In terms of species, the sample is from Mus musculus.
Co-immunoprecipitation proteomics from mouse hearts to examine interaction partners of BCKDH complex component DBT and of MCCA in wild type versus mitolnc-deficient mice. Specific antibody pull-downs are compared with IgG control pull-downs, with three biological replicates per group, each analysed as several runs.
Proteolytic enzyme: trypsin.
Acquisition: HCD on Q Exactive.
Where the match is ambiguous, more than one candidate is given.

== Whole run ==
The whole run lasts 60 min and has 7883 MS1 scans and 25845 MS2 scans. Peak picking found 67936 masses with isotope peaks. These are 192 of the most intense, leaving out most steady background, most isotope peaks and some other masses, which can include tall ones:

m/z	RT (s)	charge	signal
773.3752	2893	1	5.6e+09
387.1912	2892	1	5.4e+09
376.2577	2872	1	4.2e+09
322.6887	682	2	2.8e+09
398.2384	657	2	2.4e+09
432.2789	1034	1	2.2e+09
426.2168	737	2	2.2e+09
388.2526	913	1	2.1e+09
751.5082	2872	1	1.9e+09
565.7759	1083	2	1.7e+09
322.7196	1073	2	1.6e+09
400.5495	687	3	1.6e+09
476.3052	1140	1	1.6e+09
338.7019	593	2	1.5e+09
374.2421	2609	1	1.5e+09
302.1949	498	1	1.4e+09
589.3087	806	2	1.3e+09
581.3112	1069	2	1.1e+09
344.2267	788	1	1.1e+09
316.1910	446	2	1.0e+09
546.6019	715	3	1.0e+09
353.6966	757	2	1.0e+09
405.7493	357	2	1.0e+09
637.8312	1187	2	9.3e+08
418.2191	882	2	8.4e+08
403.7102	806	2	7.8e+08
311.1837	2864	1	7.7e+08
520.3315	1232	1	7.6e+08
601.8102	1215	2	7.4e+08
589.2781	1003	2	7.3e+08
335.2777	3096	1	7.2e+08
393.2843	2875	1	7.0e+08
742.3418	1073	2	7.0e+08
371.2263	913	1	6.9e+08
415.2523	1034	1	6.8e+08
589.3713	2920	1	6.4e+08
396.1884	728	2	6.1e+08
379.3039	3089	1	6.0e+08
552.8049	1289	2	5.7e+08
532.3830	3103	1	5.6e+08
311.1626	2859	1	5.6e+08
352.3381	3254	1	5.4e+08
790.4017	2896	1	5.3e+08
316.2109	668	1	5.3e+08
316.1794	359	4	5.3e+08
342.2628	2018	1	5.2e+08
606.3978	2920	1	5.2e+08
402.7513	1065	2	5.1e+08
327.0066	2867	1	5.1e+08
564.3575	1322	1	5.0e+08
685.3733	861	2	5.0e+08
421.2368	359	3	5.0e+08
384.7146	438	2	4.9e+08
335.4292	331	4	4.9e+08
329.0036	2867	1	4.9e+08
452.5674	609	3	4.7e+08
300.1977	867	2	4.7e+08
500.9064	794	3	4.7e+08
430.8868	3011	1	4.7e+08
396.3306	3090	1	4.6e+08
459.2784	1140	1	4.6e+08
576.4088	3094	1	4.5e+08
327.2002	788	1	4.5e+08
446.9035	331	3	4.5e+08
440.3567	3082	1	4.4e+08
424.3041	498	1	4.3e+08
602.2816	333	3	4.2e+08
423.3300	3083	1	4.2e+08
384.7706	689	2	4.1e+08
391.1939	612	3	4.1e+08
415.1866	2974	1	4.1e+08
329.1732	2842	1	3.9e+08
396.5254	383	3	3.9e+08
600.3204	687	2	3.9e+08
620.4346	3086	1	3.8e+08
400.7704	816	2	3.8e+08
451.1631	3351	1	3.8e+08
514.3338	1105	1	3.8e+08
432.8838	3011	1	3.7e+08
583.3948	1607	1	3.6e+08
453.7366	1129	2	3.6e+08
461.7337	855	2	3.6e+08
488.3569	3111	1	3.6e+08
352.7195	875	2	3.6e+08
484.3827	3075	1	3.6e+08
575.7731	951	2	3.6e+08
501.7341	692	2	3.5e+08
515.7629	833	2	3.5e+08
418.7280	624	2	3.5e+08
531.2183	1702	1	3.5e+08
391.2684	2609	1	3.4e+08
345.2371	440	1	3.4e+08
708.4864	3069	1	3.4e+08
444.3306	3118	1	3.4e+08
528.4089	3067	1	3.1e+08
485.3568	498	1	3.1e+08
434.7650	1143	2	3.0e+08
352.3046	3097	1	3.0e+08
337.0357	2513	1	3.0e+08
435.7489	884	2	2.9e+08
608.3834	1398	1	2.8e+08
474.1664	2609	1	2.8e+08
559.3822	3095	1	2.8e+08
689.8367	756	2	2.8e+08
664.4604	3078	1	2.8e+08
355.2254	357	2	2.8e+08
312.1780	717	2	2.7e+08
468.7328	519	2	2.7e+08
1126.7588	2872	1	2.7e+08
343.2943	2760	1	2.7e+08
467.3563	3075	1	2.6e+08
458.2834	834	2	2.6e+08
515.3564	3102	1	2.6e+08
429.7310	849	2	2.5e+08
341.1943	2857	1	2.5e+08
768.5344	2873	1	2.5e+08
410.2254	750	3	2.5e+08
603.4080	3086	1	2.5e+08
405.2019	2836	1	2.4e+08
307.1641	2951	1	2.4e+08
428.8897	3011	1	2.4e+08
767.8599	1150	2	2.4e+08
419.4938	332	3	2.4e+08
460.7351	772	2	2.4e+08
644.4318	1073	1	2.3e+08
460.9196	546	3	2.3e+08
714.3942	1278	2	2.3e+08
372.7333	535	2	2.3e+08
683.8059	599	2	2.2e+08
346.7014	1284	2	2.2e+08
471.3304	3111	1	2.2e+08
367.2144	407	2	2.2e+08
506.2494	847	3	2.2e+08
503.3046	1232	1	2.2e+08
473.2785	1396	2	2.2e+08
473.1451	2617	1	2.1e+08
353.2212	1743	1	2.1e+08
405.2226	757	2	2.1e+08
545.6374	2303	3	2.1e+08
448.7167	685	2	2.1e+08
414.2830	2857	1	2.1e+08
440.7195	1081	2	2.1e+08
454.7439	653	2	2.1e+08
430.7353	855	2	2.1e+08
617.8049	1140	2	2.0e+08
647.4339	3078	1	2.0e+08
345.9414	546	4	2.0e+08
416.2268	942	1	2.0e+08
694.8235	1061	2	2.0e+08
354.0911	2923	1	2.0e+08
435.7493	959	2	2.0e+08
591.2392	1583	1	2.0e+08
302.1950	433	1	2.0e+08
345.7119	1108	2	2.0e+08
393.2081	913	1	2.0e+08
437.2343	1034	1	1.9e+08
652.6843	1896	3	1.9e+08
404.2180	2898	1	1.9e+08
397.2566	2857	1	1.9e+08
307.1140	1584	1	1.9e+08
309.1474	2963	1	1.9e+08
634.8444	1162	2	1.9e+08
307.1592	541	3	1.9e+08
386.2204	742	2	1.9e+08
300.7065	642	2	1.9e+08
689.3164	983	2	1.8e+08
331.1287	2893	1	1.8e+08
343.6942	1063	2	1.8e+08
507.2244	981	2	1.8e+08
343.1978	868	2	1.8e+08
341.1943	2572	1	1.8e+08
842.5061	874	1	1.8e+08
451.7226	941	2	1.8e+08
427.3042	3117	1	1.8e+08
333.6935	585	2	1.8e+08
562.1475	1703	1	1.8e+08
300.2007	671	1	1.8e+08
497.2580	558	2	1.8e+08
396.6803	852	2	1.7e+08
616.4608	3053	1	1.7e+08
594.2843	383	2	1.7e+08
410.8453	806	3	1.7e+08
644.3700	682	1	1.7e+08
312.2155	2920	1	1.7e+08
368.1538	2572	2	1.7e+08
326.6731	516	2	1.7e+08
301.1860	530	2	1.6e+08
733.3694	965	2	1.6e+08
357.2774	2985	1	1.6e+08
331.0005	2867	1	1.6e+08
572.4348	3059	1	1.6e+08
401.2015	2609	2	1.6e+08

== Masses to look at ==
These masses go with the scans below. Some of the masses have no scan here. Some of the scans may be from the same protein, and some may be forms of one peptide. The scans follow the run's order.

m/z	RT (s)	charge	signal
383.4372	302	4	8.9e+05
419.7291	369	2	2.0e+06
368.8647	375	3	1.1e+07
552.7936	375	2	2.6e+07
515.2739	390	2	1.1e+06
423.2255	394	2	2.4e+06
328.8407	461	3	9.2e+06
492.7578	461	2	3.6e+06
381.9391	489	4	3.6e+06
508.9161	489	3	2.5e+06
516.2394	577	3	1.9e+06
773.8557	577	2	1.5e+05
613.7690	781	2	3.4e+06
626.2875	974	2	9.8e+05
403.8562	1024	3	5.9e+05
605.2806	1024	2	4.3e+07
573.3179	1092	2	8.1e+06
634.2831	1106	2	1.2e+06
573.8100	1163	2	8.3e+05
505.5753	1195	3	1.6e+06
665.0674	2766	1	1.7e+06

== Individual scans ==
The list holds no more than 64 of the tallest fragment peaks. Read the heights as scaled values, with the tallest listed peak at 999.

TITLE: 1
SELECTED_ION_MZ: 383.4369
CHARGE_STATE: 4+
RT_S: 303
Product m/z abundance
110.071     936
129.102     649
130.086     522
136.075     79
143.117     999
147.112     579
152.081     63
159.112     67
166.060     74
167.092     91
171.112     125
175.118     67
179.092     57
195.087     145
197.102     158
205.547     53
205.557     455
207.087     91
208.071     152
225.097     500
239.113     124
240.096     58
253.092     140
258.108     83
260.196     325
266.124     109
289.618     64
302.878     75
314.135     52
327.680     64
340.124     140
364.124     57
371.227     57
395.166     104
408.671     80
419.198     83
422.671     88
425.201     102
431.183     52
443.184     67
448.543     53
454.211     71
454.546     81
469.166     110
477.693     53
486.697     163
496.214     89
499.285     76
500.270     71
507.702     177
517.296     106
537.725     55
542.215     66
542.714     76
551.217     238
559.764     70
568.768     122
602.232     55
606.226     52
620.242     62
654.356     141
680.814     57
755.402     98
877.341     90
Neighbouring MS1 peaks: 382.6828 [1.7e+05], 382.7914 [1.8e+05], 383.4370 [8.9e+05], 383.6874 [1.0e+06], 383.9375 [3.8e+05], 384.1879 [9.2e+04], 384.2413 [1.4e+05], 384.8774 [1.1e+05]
Peak annotations: 110.071 imm. H | 129.102 y1-H2O | 130.086 y1-NH3 | 143.117 a2 | 147.112 y1 | 171.112 b2 | 197.102 internal SH-CO | 207.087 internal SH-H2O | 225.097 internal SH | 239.113 internal HT | 240.096 internal QE-H2O | 253.092 internal HD | 258.108 internal QE | 260.196 y2 | 266.124 internal HQ | 327.680 y5(2+) | 340.124 internal SHD | 371.227 y3-H2O | 395.166 internal HQE | 425.201 y10(3+) | 454.211 y11(3+) | 454.546 y11(3+) M+1 | 469.166 internal SHDE | 496.214 internal THQE | 499.285 y4-H2O | 500.270 y4-NH3 | 517.296 y4 | 559.764 y9-H2O(2+) | 568.768 y9(2+) | 654.356 y5 | 680.814 y11(2+) | 755.402 y6
Candidate sequences:
1) AVSHDEHTHQEIK, 0.99

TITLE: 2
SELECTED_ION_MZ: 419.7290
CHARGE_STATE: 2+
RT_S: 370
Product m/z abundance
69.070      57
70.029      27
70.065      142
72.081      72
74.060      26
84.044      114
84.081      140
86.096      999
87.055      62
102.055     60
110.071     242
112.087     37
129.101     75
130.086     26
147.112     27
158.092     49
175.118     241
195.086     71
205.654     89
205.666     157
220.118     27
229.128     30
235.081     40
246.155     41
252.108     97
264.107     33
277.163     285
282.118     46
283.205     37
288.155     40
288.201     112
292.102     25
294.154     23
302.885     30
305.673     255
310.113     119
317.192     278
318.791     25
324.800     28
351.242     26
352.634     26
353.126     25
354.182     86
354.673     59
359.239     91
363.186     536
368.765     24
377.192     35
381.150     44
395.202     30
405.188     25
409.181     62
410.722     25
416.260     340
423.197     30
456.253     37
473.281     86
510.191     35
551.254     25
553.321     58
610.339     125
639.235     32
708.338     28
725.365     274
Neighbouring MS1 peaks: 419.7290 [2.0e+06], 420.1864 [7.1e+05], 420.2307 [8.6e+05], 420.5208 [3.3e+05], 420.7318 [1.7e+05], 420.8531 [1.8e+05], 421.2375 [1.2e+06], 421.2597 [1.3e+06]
Peak annotations: 72.081 imm. V | 86.096 imm. L/I | 110.071 imm. H | 112.087 imm. R-NH3 | 158.092 y1-NH3 | 175.118 y1 | 195.086 internal GH | 229.128 y2-NH3 | 246.155 y2 | 277.163 y5(2+) | 294.154 internal GHV | 305.673 y6(2+) | 310.113 internal N(+0.98)GH | 317.192 y3 | 354.673 y7-NH3(2+) | 363.186 y7(2+) | 395.202 a4 | 405.188 b4-H2O | 409.181 internal N(+0.98)GHV | 410.722 precursor-H2O(2+) | 416.260 y4 | 423.197 b4 | 553.321 y5 | 610.339 y6 | 708.338 y7-NH3 | 725.365 y7
Candidate sequences:
1) IN(+0.98)GHVAAR, 0.99

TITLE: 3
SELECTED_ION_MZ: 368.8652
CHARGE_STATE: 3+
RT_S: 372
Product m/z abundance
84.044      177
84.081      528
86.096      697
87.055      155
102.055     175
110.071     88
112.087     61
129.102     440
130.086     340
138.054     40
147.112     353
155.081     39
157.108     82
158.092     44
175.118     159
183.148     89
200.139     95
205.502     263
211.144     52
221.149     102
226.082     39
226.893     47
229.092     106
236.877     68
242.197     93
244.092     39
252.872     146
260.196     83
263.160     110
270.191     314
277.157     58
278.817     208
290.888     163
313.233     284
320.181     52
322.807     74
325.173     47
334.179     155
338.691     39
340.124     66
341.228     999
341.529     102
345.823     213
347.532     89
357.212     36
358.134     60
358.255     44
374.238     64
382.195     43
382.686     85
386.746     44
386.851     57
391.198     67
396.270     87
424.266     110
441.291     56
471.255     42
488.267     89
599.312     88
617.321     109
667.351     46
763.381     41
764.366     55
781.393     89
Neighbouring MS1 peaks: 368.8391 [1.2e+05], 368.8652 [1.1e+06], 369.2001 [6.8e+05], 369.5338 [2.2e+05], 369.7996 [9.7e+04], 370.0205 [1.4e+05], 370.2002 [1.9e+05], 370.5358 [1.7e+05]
Peak annotations: 84.044 imm. E-H2O | 84.081 imm. K-NH3 | 86.096 imm. L/I | 87.055 imm. N | 102.055 imm. E | 112.087 imm. R-NH3 | 129.102 y1-H2O | 130.086 y1-NH3 | 147.112 y1 | 226.082 internal EN-H2O | 229.092 internal NN | 242.197 a2 | 244.092 internal EN | 260.196 y2 | 270.191 b2 | 313.233 a3 | 340.124 internal ENN-H2O | 341.228 b3 | 347.532 precursor-CH4SO(3+) | 357.212 y3-NH3 | 358.134 internal ENN | 374.238 y3 | 382.686 y6(2+) | 424.266 b4-CH4SO | 471.255 y4-NH3 | 488.267 b4 | 599.312 y5-H2O | 617.321 y5 | 667.351 b6-CH4SO | 764.366 y6 | 781.393 b7-CH4SO
Candidate sequences:
1) RLAM(+15.99)ENNIK, 0.99

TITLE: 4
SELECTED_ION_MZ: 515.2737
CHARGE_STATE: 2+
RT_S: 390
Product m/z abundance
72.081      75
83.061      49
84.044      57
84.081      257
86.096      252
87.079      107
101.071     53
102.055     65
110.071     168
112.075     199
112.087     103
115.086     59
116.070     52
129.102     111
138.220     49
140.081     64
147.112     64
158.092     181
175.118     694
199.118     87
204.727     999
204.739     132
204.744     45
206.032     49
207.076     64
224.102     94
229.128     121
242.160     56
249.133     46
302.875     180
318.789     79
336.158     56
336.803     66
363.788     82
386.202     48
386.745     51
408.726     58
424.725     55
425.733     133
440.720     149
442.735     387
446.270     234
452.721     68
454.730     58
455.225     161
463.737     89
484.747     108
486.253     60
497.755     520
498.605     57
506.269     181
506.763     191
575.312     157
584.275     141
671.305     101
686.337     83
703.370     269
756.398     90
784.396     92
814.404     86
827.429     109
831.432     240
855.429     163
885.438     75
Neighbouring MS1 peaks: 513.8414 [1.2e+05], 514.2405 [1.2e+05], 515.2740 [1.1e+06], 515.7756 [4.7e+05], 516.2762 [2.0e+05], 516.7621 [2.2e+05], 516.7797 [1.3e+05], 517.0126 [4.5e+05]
Peak annotations: 84.044 imm. E-H2O | 86.096 imm. L/I | 101.071 imm. Q | 102.055 imm. E | 112.087 imm. R-NH3 | 158.092 y1-NH3 | 175.118 y1 | 199.118 b1 | 229.128 y2-NH3 | 336.158 b5(2+) | 446.270 y4 | 506.269 precursor-H2O(2+) | 506.763 precursor-NH3(2+) | 575.312 y5 | 584.275 b4 | 671.305 b5 | 686.337 y6-NH3 | 703.370 y6 | 756.398 a6 | 784.396 b6 | 814.404 y7-NH3 | 827.429 a7 | 831.432 y7 | 855.429 b7
Candidate sequences:
1) (+42.01)-RQQESLAR, 0.85

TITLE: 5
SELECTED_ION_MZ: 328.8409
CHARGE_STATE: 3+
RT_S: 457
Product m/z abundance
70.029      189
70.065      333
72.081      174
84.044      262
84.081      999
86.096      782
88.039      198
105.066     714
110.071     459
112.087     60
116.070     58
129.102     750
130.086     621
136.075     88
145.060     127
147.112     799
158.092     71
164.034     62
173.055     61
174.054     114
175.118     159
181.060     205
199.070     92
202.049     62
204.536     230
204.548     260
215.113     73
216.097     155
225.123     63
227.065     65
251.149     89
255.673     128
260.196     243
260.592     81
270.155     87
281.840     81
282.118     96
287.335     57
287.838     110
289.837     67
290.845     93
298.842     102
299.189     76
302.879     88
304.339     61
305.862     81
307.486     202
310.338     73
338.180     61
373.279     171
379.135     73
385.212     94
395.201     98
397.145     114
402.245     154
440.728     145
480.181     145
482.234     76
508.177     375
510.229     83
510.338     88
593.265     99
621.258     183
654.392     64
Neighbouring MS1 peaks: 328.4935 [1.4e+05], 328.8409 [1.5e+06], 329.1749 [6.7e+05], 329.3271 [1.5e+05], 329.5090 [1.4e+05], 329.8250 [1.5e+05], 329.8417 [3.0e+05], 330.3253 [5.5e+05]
Peak annotations: 84.044 imm. Q-NH3 | 84.081 imm. K-NH3 | 86.096 imm. L/I | 88.039 imm. D | 110.071 imm. H | 129.102 y1-H2O | 130.086 y1-NH3 | 147.112 y1 | 199.070 b2-NH3 | 216.097 b2 | 255.673 y4(2+) | 260.196 y2 | 282.118 internal GSH | 299.189 y5(2+) | 338.180 internal SHL | 373.279 y3 | 385.212 y7(2+) | 395.201 internal GSHL | 397.145 internal DGSH | 440.728 y8-NH3(2+) | 510.338 y4 | 654.392 y6
Candidate sequences:
1) SQDGSHLLK, 0.99

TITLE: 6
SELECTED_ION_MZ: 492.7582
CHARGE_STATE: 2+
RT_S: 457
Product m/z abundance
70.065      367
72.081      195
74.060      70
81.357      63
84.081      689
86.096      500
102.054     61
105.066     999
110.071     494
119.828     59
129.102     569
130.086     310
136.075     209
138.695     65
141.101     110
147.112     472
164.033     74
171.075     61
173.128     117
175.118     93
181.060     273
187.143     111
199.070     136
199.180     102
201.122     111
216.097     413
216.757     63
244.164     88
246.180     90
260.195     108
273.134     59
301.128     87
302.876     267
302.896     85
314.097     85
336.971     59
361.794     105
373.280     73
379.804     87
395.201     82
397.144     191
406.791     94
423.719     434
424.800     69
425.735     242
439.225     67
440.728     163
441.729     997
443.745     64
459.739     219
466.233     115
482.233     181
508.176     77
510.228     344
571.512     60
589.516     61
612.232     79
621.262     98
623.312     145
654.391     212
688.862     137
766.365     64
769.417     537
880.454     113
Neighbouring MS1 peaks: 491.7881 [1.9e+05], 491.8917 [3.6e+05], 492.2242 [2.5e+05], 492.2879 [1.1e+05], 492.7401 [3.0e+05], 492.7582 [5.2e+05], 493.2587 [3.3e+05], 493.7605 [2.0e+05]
Same neutral mass as scan 5, in a different charge state and at about the same time. Recurring here: that scan's b2, y1, y2, y3 and y6.
Peak annotations: 84.081 imm. K-NH3 | 86.096 imm. L/I | 110.071 imm. H | 129.102 y1-H2O | 130.086 y1-NH3 | 147.112 y1 | 199.070 b2-NH3 | 216.097 b2 | 260.195 y2 | 314.097 b3-NH3 | 373.280 y3 | 395.201 internal GSHL | 397.144 internal DGSH | 440.728 y8-NH3(2+) | 612.232 b6 | 654.391 y6 | 769.417 y7 | 880.454 y8-NH3
Candidate sequences:
1) SQDGSHLLK, 0.98

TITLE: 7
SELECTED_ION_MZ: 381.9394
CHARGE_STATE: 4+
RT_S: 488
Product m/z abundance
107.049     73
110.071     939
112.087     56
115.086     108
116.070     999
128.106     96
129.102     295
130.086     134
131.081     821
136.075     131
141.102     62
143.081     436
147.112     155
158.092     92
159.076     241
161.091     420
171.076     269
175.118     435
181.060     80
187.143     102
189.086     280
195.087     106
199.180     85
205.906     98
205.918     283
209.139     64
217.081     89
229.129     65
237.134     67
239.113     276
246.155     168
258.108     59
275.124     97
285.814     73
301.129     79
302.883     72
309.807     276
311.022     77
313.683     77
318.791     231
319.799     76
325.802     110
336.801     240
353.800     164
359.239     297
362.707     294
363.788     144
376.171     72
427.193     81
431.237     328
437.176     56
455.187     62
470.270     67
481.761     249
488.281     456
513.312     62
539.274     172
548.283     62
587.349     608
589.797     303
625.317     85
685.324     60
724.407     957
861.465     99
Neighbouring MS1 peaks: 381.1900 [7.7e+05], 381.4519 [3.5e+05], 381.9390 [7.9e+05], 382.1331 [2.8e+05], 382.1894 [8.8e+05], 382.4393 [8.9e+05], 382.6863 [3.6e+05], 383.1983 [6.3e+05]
Peak annotations: 110.071 imm. H | 112.087 imm. R-NH3 | 131.081 internal SA-CO | 158.092 y1-NH3 | 159.076 internal SA | 161.091 a2 | 171.076 b2-H2O | 175.118 y1 | 189.086 b2 | 209.139 internal HV-CO | 217.081 internal TD | 229.129 y2-NH3 | 237.134 internal HV | 239.113 internal TH | 246.155 y2 | 258.108 b3-H2O | 275.124 internal HH | 359.239 y3 | 362.707 y6(2+) | 376.171 internal THH | 431.237 y7(2+) | 455.187 internal TDTH | 470.270 y4-H2O | 481.761 y8(2+) | 488.281 y4 | 539.274 y9(2+) | 587.349 y5 | 589.797 y10(2+) | 625.317 y11(2+) | 724.407 y6 | 861.465 y7
Candidate sequences:
1) STSATDTHHVELAR, 0.99

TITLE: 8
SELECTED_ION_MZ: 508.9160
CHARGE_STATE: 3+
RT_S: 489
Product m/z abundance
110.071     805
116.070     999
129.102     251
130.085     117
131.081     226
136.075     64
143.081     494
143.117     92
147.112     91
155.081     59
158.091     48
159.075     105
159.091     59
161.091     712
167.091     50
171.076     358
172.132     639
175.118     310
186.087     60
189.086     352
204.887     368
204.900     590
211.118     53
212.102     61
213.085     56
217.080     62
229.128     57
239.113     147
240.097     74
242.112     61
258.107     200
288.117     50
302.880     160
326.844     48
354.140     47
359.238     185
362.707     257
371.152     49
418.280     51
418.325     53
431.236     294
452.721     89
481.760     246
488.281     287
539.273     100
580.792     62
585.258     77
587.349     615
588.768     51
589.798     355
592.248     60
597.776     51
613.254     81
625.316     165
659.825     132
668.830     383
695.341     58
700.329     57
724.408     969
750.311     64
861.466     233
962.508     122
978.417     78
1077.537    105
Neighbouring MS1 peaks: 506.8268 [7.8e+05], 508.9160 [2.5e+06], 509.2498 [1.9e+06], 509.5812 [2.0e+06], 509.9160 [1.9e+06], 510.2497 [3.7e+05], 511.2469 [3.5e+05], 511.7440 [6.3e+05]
The same neutral mass as scan 7, at another charge and at about the same time. Recurring here: that scan's y6, y6(2+), y7, y7(2+), y8(2+), y9(2+), y10(2+) and y11(2+).
Peak annotations: 110.071 imm. H | 131.081 internal SA-CO | 158.091 y1-NH3 | 159.075 internal SA | 161.091 a2 | 171.076 b2-H2O | 175.118 y1 | 189.086 b2 | 211.118 internal TH-CO | 217.080 internal TD | 229.128 y2-NH3 | 239.113 internal TH | 258.107 b3-H2O | 288.117 internal ATD | 354.140 internal DTH | 359.238 y3 | 362.707 y6(2+) | 431.236 y7(2+) | 481.760 y8(2+) | 488.281 y4 | 539.273 y9(2+) | 580.792 y10-H2O(2+) | 587.349 y5 | 589.798 y10(2+) | 625.316 y11(2+) | 659.825 y12-H2O(2+) | 668.830 y12(2+) | 724.408 y6 | 861.466 y7 | 962.508 y8 | 1077.537 y9
Candidate sequences:
1) STSATDTHHVELAR, 0.99

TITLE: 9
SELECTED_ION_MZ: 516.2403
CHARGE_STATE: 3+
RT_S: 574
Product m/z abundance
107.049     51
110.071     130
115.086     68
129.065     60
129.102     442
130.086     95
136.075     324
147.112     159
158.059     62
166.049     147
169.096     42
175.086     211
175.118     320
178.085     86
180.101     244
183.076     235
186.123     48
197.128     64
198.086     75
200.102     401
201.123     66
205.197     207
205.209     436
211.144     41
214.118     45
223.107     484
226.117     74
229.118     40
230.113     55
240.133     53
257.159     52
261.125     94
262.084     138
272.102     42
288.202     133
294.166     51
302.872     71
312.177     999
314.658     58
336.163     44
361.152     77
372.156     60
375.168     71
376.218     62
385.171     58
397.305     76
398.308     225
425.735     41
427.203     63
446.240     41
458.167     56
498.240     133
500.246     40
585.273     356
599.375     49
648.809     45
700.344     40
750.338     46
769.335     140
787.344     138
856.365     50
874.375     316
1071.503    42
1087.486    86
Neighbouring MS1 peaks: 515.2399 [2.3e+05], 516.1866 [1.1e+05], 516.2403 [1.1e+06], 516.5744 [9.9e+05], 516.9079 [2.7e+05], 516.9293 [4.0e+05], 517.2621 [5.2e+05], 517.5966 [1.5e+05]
Peak annotations: 110.071 imm. H | 175.118 y1 | 183.076 b2-NH3 | 200.102 b2 | 294.166 y2-H2O | 312.177 y2 | 361.152 internal M(+15.99)NV | 375.168 internal IM(+15.99)N | 385.171 y6-H2O(2+) | 427.203 y3 | 498.240 y4 | 585.273 y5 | 769.335 y6-H2O | 787.344 y6 | 856.365 y7-H2O | 874.375 y7 | 1087.486 y9
Candidate sequences:
1) AQIM(+15.99)NVSW(+15.99)SADHR, 0.90

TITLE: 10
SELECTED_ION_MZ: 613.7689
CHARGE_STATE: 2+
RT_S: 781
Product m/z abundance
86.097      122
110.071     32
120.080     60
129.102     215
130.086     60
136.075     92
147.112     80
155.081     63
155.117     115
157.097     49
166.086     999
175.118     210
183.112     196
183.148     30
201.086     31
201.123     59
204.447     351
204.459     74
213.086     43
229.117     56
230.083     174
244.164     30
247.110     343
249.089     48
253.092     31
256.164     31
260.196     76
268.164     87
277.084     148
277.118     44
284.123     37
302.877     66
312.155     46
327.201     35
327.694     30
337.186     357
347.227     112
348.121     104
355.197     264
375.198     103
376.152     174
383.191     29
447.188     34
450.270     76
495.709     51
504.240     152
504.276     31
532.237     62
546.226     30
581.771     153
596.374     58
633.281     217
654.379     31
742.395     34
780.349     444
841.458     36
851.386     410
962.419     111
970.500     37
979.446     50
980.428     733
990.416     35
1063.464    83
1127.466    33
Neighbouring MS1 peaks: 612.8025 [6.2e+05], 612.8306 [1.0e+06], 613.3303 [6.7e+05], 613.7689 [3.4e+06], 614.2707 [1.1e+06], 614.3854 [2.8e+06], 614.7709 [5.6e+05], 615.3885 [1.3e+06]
Peak annotations: 120.080 imm. F | 175.118 y1 | 183.112 b2-CH4SO | 247.110 b2 | 312.155 b3-CH4SO | 348.121 internal M(+15.99)EA | 375.198 y3 | 376.152 b3 | 383.191 b4-CH4SO | 447.188 b4 | 504.240 y4 | 581.771 precursor-CH4SO(2+) | 633.281 y5 | 780.349 y6 | 851.386 y7 | 962.419 y8-H2O | 980.428 y8 | 1063.464 y9-CH4SO | 1127.466 y9
Candidate sequences:
1) VM(+15.99)EAFEQ(+0.98)AER, 0.99

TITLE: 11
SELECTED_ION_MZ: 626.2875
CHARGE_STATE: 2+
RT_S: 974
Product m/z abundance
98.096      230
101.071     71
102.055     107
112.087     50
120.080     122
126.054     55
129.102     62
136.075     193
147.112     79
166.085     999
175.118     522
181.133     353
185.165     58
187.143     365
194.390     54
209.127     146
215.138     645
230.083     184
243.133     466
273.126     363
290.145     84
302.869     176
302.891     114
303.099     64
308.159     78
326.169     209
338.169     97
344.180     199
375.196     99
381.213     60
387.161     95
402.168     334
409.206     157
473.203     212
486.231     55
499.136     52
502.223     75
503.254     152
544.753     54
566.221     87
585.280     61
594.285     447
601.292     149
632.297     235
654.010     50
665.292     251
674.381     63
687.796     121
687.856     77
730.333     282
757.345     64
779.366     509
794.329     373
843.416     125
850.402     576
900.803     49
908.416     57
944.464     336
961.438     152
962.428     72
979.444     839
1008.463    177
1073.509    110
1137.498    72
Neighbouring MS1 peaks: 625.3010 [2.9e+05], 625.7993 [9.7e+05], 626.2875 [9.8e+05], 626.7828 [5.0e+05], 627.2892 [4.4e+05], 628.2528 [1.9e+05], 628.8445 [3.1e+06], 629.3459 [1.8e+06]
Peak annotations: 101.071 imm. Q | 102.055 imm. E | 112.087 imm. R-NH3 | 120.080 imm. F | 175.118 y1 | 273.126 b2 | 375.196 y3 | 402.168 b3 | 473.203 b4 | 486.231 y4-NH3 | 503.254 y4 | 632.297 y5 | 779.366 y6 | 850.402 y7 | 961.438 y8-H2O | 979.444 y8
Candidate sequences:
1) (+42.01)-VMEAFEQAER, 0.80

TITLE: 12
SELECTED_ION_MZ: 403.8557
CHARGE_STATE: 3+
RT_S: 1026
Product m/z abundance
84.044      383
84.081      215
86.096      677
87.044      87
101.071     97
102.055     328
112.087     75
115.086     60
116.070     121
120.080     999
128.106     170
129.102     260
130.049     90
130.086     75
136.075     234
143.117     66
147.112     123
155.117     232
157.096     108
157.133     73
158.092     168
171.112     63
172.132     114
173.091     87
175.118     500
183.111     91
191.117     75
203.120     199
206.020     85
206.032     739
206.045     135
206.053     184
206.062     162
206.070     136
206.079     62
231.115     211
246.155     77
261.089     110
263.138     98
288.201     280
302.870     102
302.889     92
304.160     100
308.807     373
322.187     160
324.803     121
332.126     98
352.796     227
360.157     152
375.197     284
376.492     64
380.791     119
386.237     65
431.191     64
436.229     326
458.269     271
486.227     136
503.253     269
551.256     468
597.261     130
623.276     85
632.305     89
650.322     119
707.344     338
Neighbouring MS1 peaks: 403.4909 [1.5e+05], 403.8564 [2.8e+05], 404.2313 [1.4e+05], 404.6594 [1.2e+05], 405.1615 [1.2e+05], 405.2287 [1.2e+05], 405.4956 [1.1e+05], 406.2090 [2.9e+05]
Peak annotations: 84.044 imm. E-H2O | 101.071 imm. Q | 102.055 imm. E | 112.087 imm. R-NH3 | 120.080 imm. F | 158.092 y1-NH3 | 175.118 y1 | 203.120 a2 | 231.115 b2 | 304.160 y2 | 332.126 internal MEA | 360.157 b3 | 375.197 y3 | 431.191 b4 | 486.227 y4-NH3 | 503.253 y4
Candidate sequences:
1) VMEAFEQAER, 0.99

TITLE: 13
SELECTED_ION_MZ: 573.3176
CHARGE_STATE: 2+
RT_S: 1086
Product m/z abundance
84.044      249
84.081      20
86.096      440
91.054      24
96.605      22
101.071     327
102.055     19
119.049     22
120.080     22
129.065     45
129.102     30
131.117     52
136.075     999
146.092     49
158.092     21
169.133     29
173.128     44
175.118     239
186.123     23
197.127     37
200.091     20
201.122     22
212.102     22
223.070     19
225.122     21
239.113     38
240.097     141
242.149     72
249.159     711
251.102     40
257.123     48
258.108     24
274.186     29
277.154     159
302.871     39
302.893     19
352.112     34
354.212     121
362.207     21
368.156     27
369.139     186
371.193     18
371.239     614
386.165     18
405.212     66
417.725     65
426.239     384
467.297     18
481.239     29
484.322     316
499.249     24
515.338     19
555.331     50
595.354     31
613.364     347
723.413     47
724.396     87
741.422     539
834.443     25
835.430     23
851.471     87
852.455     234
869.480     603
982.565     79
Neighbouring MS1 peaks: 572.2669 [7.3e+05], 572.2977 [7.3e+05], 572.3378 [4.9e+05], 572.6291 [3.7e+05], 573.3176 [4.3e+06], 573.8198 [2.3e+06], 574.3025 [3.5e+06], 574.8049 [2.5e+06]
Peak annotations: 84.044 imm. E-H2O | 86.096 imm. L/I | 101.071 imm. Q | 102.055 imm. E | 136.075 imm. Y | 158.092 y1-NH3 | 169.133 internal PV-CO | 175.118 y1 | 197.127 internal PV | 240.097 internal QE-H2O | 242.149 internal LQ | 249.159 a2 | 257.123 internal QQ | 258.108 internal QE | 274.186 y2 | 277.154 b2 | 354.212 y3-NH3 | 362.207 y6-H2O(2+) | 368.156 internal QQE-H2O | 371.193 internal QEL | 371.239 y3 | 386.165 internal QQE | 405.212 b3 | 426.239 y7-H2O(2+) | 467.297 y4-NH3 | 484.322 y4 | 499.249 internal LQQE | 595.354 y5-H2O | 613.364 y5 | 723.413 y6-H2O | 724.396 y6-NH3 | 741.422 y6 | 851.471 y7-H2O | 852.455 y7-NH3 | 869.480 y7 | 982.565 y8
Candidate sequences:
1) YLQQELPVR, 0.99

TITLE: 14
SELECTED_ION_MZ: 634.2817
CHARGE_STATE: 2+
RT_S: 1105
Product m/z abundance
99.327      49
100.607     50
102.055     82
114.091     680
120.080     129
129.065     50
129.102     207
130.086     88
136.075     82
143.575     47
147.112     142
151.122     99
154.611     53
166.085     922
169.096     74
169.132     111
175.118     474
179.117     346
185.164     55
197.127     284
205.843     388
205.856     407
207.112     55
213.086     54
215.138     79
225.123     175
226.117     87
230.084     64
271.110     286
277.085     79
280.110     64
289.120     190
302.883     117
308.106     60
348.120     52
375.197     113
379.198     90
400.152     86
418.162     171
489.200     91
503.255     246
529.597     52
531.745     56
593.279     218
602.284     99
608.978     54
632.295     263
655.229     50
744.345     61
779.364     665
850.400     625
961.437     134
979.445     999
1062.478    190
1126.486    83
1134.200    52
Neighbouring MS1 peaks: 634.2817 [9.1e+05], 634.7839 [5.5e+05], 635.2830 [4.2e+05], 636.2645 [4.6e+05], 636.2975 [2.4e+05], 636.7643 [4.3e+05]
Compared with scan 12, this peptide measures about 58.00 Da heavier. Shared peaks include that scan's y1, y3 and y4. Shifted by that mass: that scan's b2 to 289.120, b3 to 418.162, b4 to 489.200.
Peak annotations: 102.055 imm. E | 114.091 a1 | 120.080 imm. F | 175.118 y1 | 225.123 b2-CH4SO | 271.110 b2-H2O | 277.085 internal M(+15.99)E | 289.120 b2 | 348.120 internal M(+15.99)EA | 375.197 y3 | 400.152 b3-H2O | 418.162 b3 | 489.200 b4 | 503.255 y4 | 602.284 precursor-CH4SO(2+) | 632.295 y5 | 779.364 y6 | 850.400 y7 | 961.437 y8-H2O | 979.445 y8 | 1062.478 y9-CH4SO | 1126.486 y9
Candidate sequences:
1) (+42.01)-VM(+15.99)EAFEQAER, 0.85

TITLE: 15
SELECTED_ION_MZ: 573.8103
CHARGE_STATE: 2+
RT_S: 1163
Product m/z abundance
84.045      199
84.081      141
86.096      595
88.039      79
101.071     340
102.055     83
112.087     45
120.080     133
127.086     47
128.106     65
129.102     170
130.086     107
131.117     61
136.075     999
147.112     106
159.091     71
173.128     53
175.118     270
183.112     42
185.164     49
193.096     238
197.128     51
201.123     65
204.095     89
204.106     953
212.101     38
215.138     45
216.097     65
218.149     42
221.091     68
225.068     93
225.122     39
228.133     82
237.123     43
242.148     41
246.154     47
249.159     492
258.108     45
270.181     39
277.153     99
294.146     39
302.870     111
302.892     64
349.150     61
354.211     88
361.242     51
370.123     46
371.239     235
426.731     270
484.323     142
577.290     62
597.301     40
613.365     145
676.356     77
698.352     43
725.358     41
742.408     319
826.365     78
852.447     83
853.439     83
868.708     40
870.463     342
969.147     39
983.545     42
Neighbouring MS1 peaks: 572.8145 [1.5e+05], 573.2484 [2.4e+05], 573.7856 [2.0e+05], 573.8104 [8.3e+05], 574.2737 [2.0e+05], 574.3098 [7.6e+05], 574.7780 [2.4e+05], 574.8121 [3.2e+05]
Against scan 13, this peptide measures about 0.99 Da heavier. The peaks in common include scan 13's b2, y1, y3, y4 and y5. Shifted by that mass: that scan's y6 to 742.408, y7 to 870.463, y8 to 983.545.
Peak annotations: 84.045 imm. E-H2O | 86.096 imm. L/I | 101.071 imm. Q | 102.055 imm. E | 112.087 imm. R-NH3 | 136.075 imm. Y | 175.118 y1 | 197.128 internal PV | 242.148 internal LQ | 249.159 a2 | 258.108 internal QQ(+0.98) | 277.153 b2 | 354.211 y3-NH3 | 371.239 y3 | 426.731 y7-H2O(2+) | 484.323 y4 | 613.365 y5 | 742.408 y6 | 852.447 y7-H2O | 853.439 y7-NH3 | 870.463 y7 | 983.545 y8
Candidate sequences:
1) YLQQ(+0.98)ELPVR, 0.99

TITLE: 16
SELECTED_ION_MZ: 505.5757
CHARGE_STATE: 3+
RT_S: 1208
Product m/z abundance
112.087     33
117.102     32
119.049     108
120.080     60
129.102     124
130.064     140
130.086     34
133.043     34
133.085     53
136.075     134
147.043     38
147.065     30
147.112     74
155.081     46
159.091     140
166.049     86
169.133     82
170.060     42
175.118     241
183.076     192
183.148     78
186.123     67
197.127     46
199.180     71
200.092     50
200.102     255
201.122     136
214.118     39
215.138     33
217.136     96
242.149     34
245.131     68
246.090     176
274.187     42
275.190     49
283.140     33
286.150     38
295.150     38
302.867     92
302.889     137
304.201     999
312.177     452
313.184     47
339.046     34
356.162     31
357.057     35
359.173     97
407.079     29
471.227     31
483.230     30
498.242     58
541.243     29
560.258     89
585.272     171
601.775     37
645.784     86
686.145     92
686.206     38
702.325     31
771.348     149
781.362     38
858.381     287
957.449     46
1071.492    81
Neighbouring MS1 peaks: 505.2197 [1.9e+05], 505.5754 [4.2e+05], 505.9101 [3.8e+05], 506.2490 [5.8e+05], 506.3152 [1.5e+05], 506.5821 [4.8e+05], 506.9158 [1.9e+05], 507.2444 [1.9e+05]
Compared with scan 9, this peptide measures about 31.99 Da lighter. The peaks in common include that scan's b2, y1, y2, y4 and y5.
Peak annotations: 112.087 imm. R-NH3 | 159.091 imm. W | 175.118 y1 | 183.076 b2-NH3 | 200.102 b2 | 295.150 y2-NH3 | 312.177 y2 | 313.184 b3 | 359.173 internal IMN | 498.242 y4 | 541.243 b5-NH3 | 585.272 y5 | 601.775 y10(2+) | 771.348 y6 | 858.381 y7 | 957.449 y8 | 1071.492 y9
Candidate sequences:
1) AQIMNVSWSADHR, 0.99

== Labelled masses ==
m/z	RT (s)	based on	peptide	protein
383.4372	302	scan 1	AVSHDEHTHQEIK	Dbt
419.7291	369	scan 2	IN(+0.98)GHVAAR	Bckdk
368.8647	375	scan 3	RLAM(+15.99)ENNIK	Dbt
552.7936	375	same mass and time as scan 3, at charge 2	RLAM(+15.99)ENNIK	Dbt
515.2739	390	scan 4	(+42.01)-RQQESLAR	Bckdha
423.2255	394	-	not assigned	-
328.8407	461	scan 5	SQDGSHLLK	Bckdk
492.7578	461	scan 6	SQDGSHLLK	Bckdk
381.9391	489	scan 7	STSATDTHHVELAR	Bckdk
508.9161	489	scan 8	STSATDTHHVELAR	Bckdk
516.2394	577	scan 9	AQIM(+15.99)NVSW(+15.99)SADHR	Dbt
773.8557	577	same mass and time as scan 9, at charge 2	AQIM(+15.99)NVSW(+15.99)SADHR	Dbt
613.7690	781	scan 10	VM(+15.99)EAFEQ(+0.98)AER	Bckdha
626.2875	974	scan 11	(+42.01)-VMEAFEQAER (uncertain)	Bckdha, if the peptide is right
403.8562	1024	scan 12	VMEAFEQAER	Bckdha
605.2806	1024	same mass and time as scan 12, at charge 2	VMEAFEQAER	Bckdha
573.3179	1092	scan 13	YLQQELPVR	Bckdk
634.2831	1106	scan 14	(+42.01)-VM(+15.99)EAFEQAER	Bckdha
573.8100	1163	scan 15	YLQQ(+0.98)ELPVR	Bckdk
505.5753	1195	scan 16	AQIMNVSWSADHR	Dbt
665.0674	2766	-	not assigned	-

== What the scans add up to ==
- Scans 1, 3, 9 and 16: 3 peptides of Lipoamide acyltransferase component of branched-chain alpha-keto acid dehydrogenase complex, mitochondrial (Dbt, P53395). These scans cover residues 155-167, 179-187 and 441-453 of its 482 residues.
- Scans 2, 5, 6, 7, 8, 13 and 15: 4 peptides of Branched-chain alpha-ketoacid dehydrogenase kinase (Bckdk, O55028). These scans cover residues 31-44, 81-89, 93-101 and 254-261 of its 412 residues.
- Scans 4, 10, 12 and 14: 2 peptides of 2-oxoisovalerate dehydrogenase subunit alpha, mitochondrial (Bckdha, P50136). These scans cover residues 387-396 and 419-426 of its 442 residues. Scan 11 may belong here too.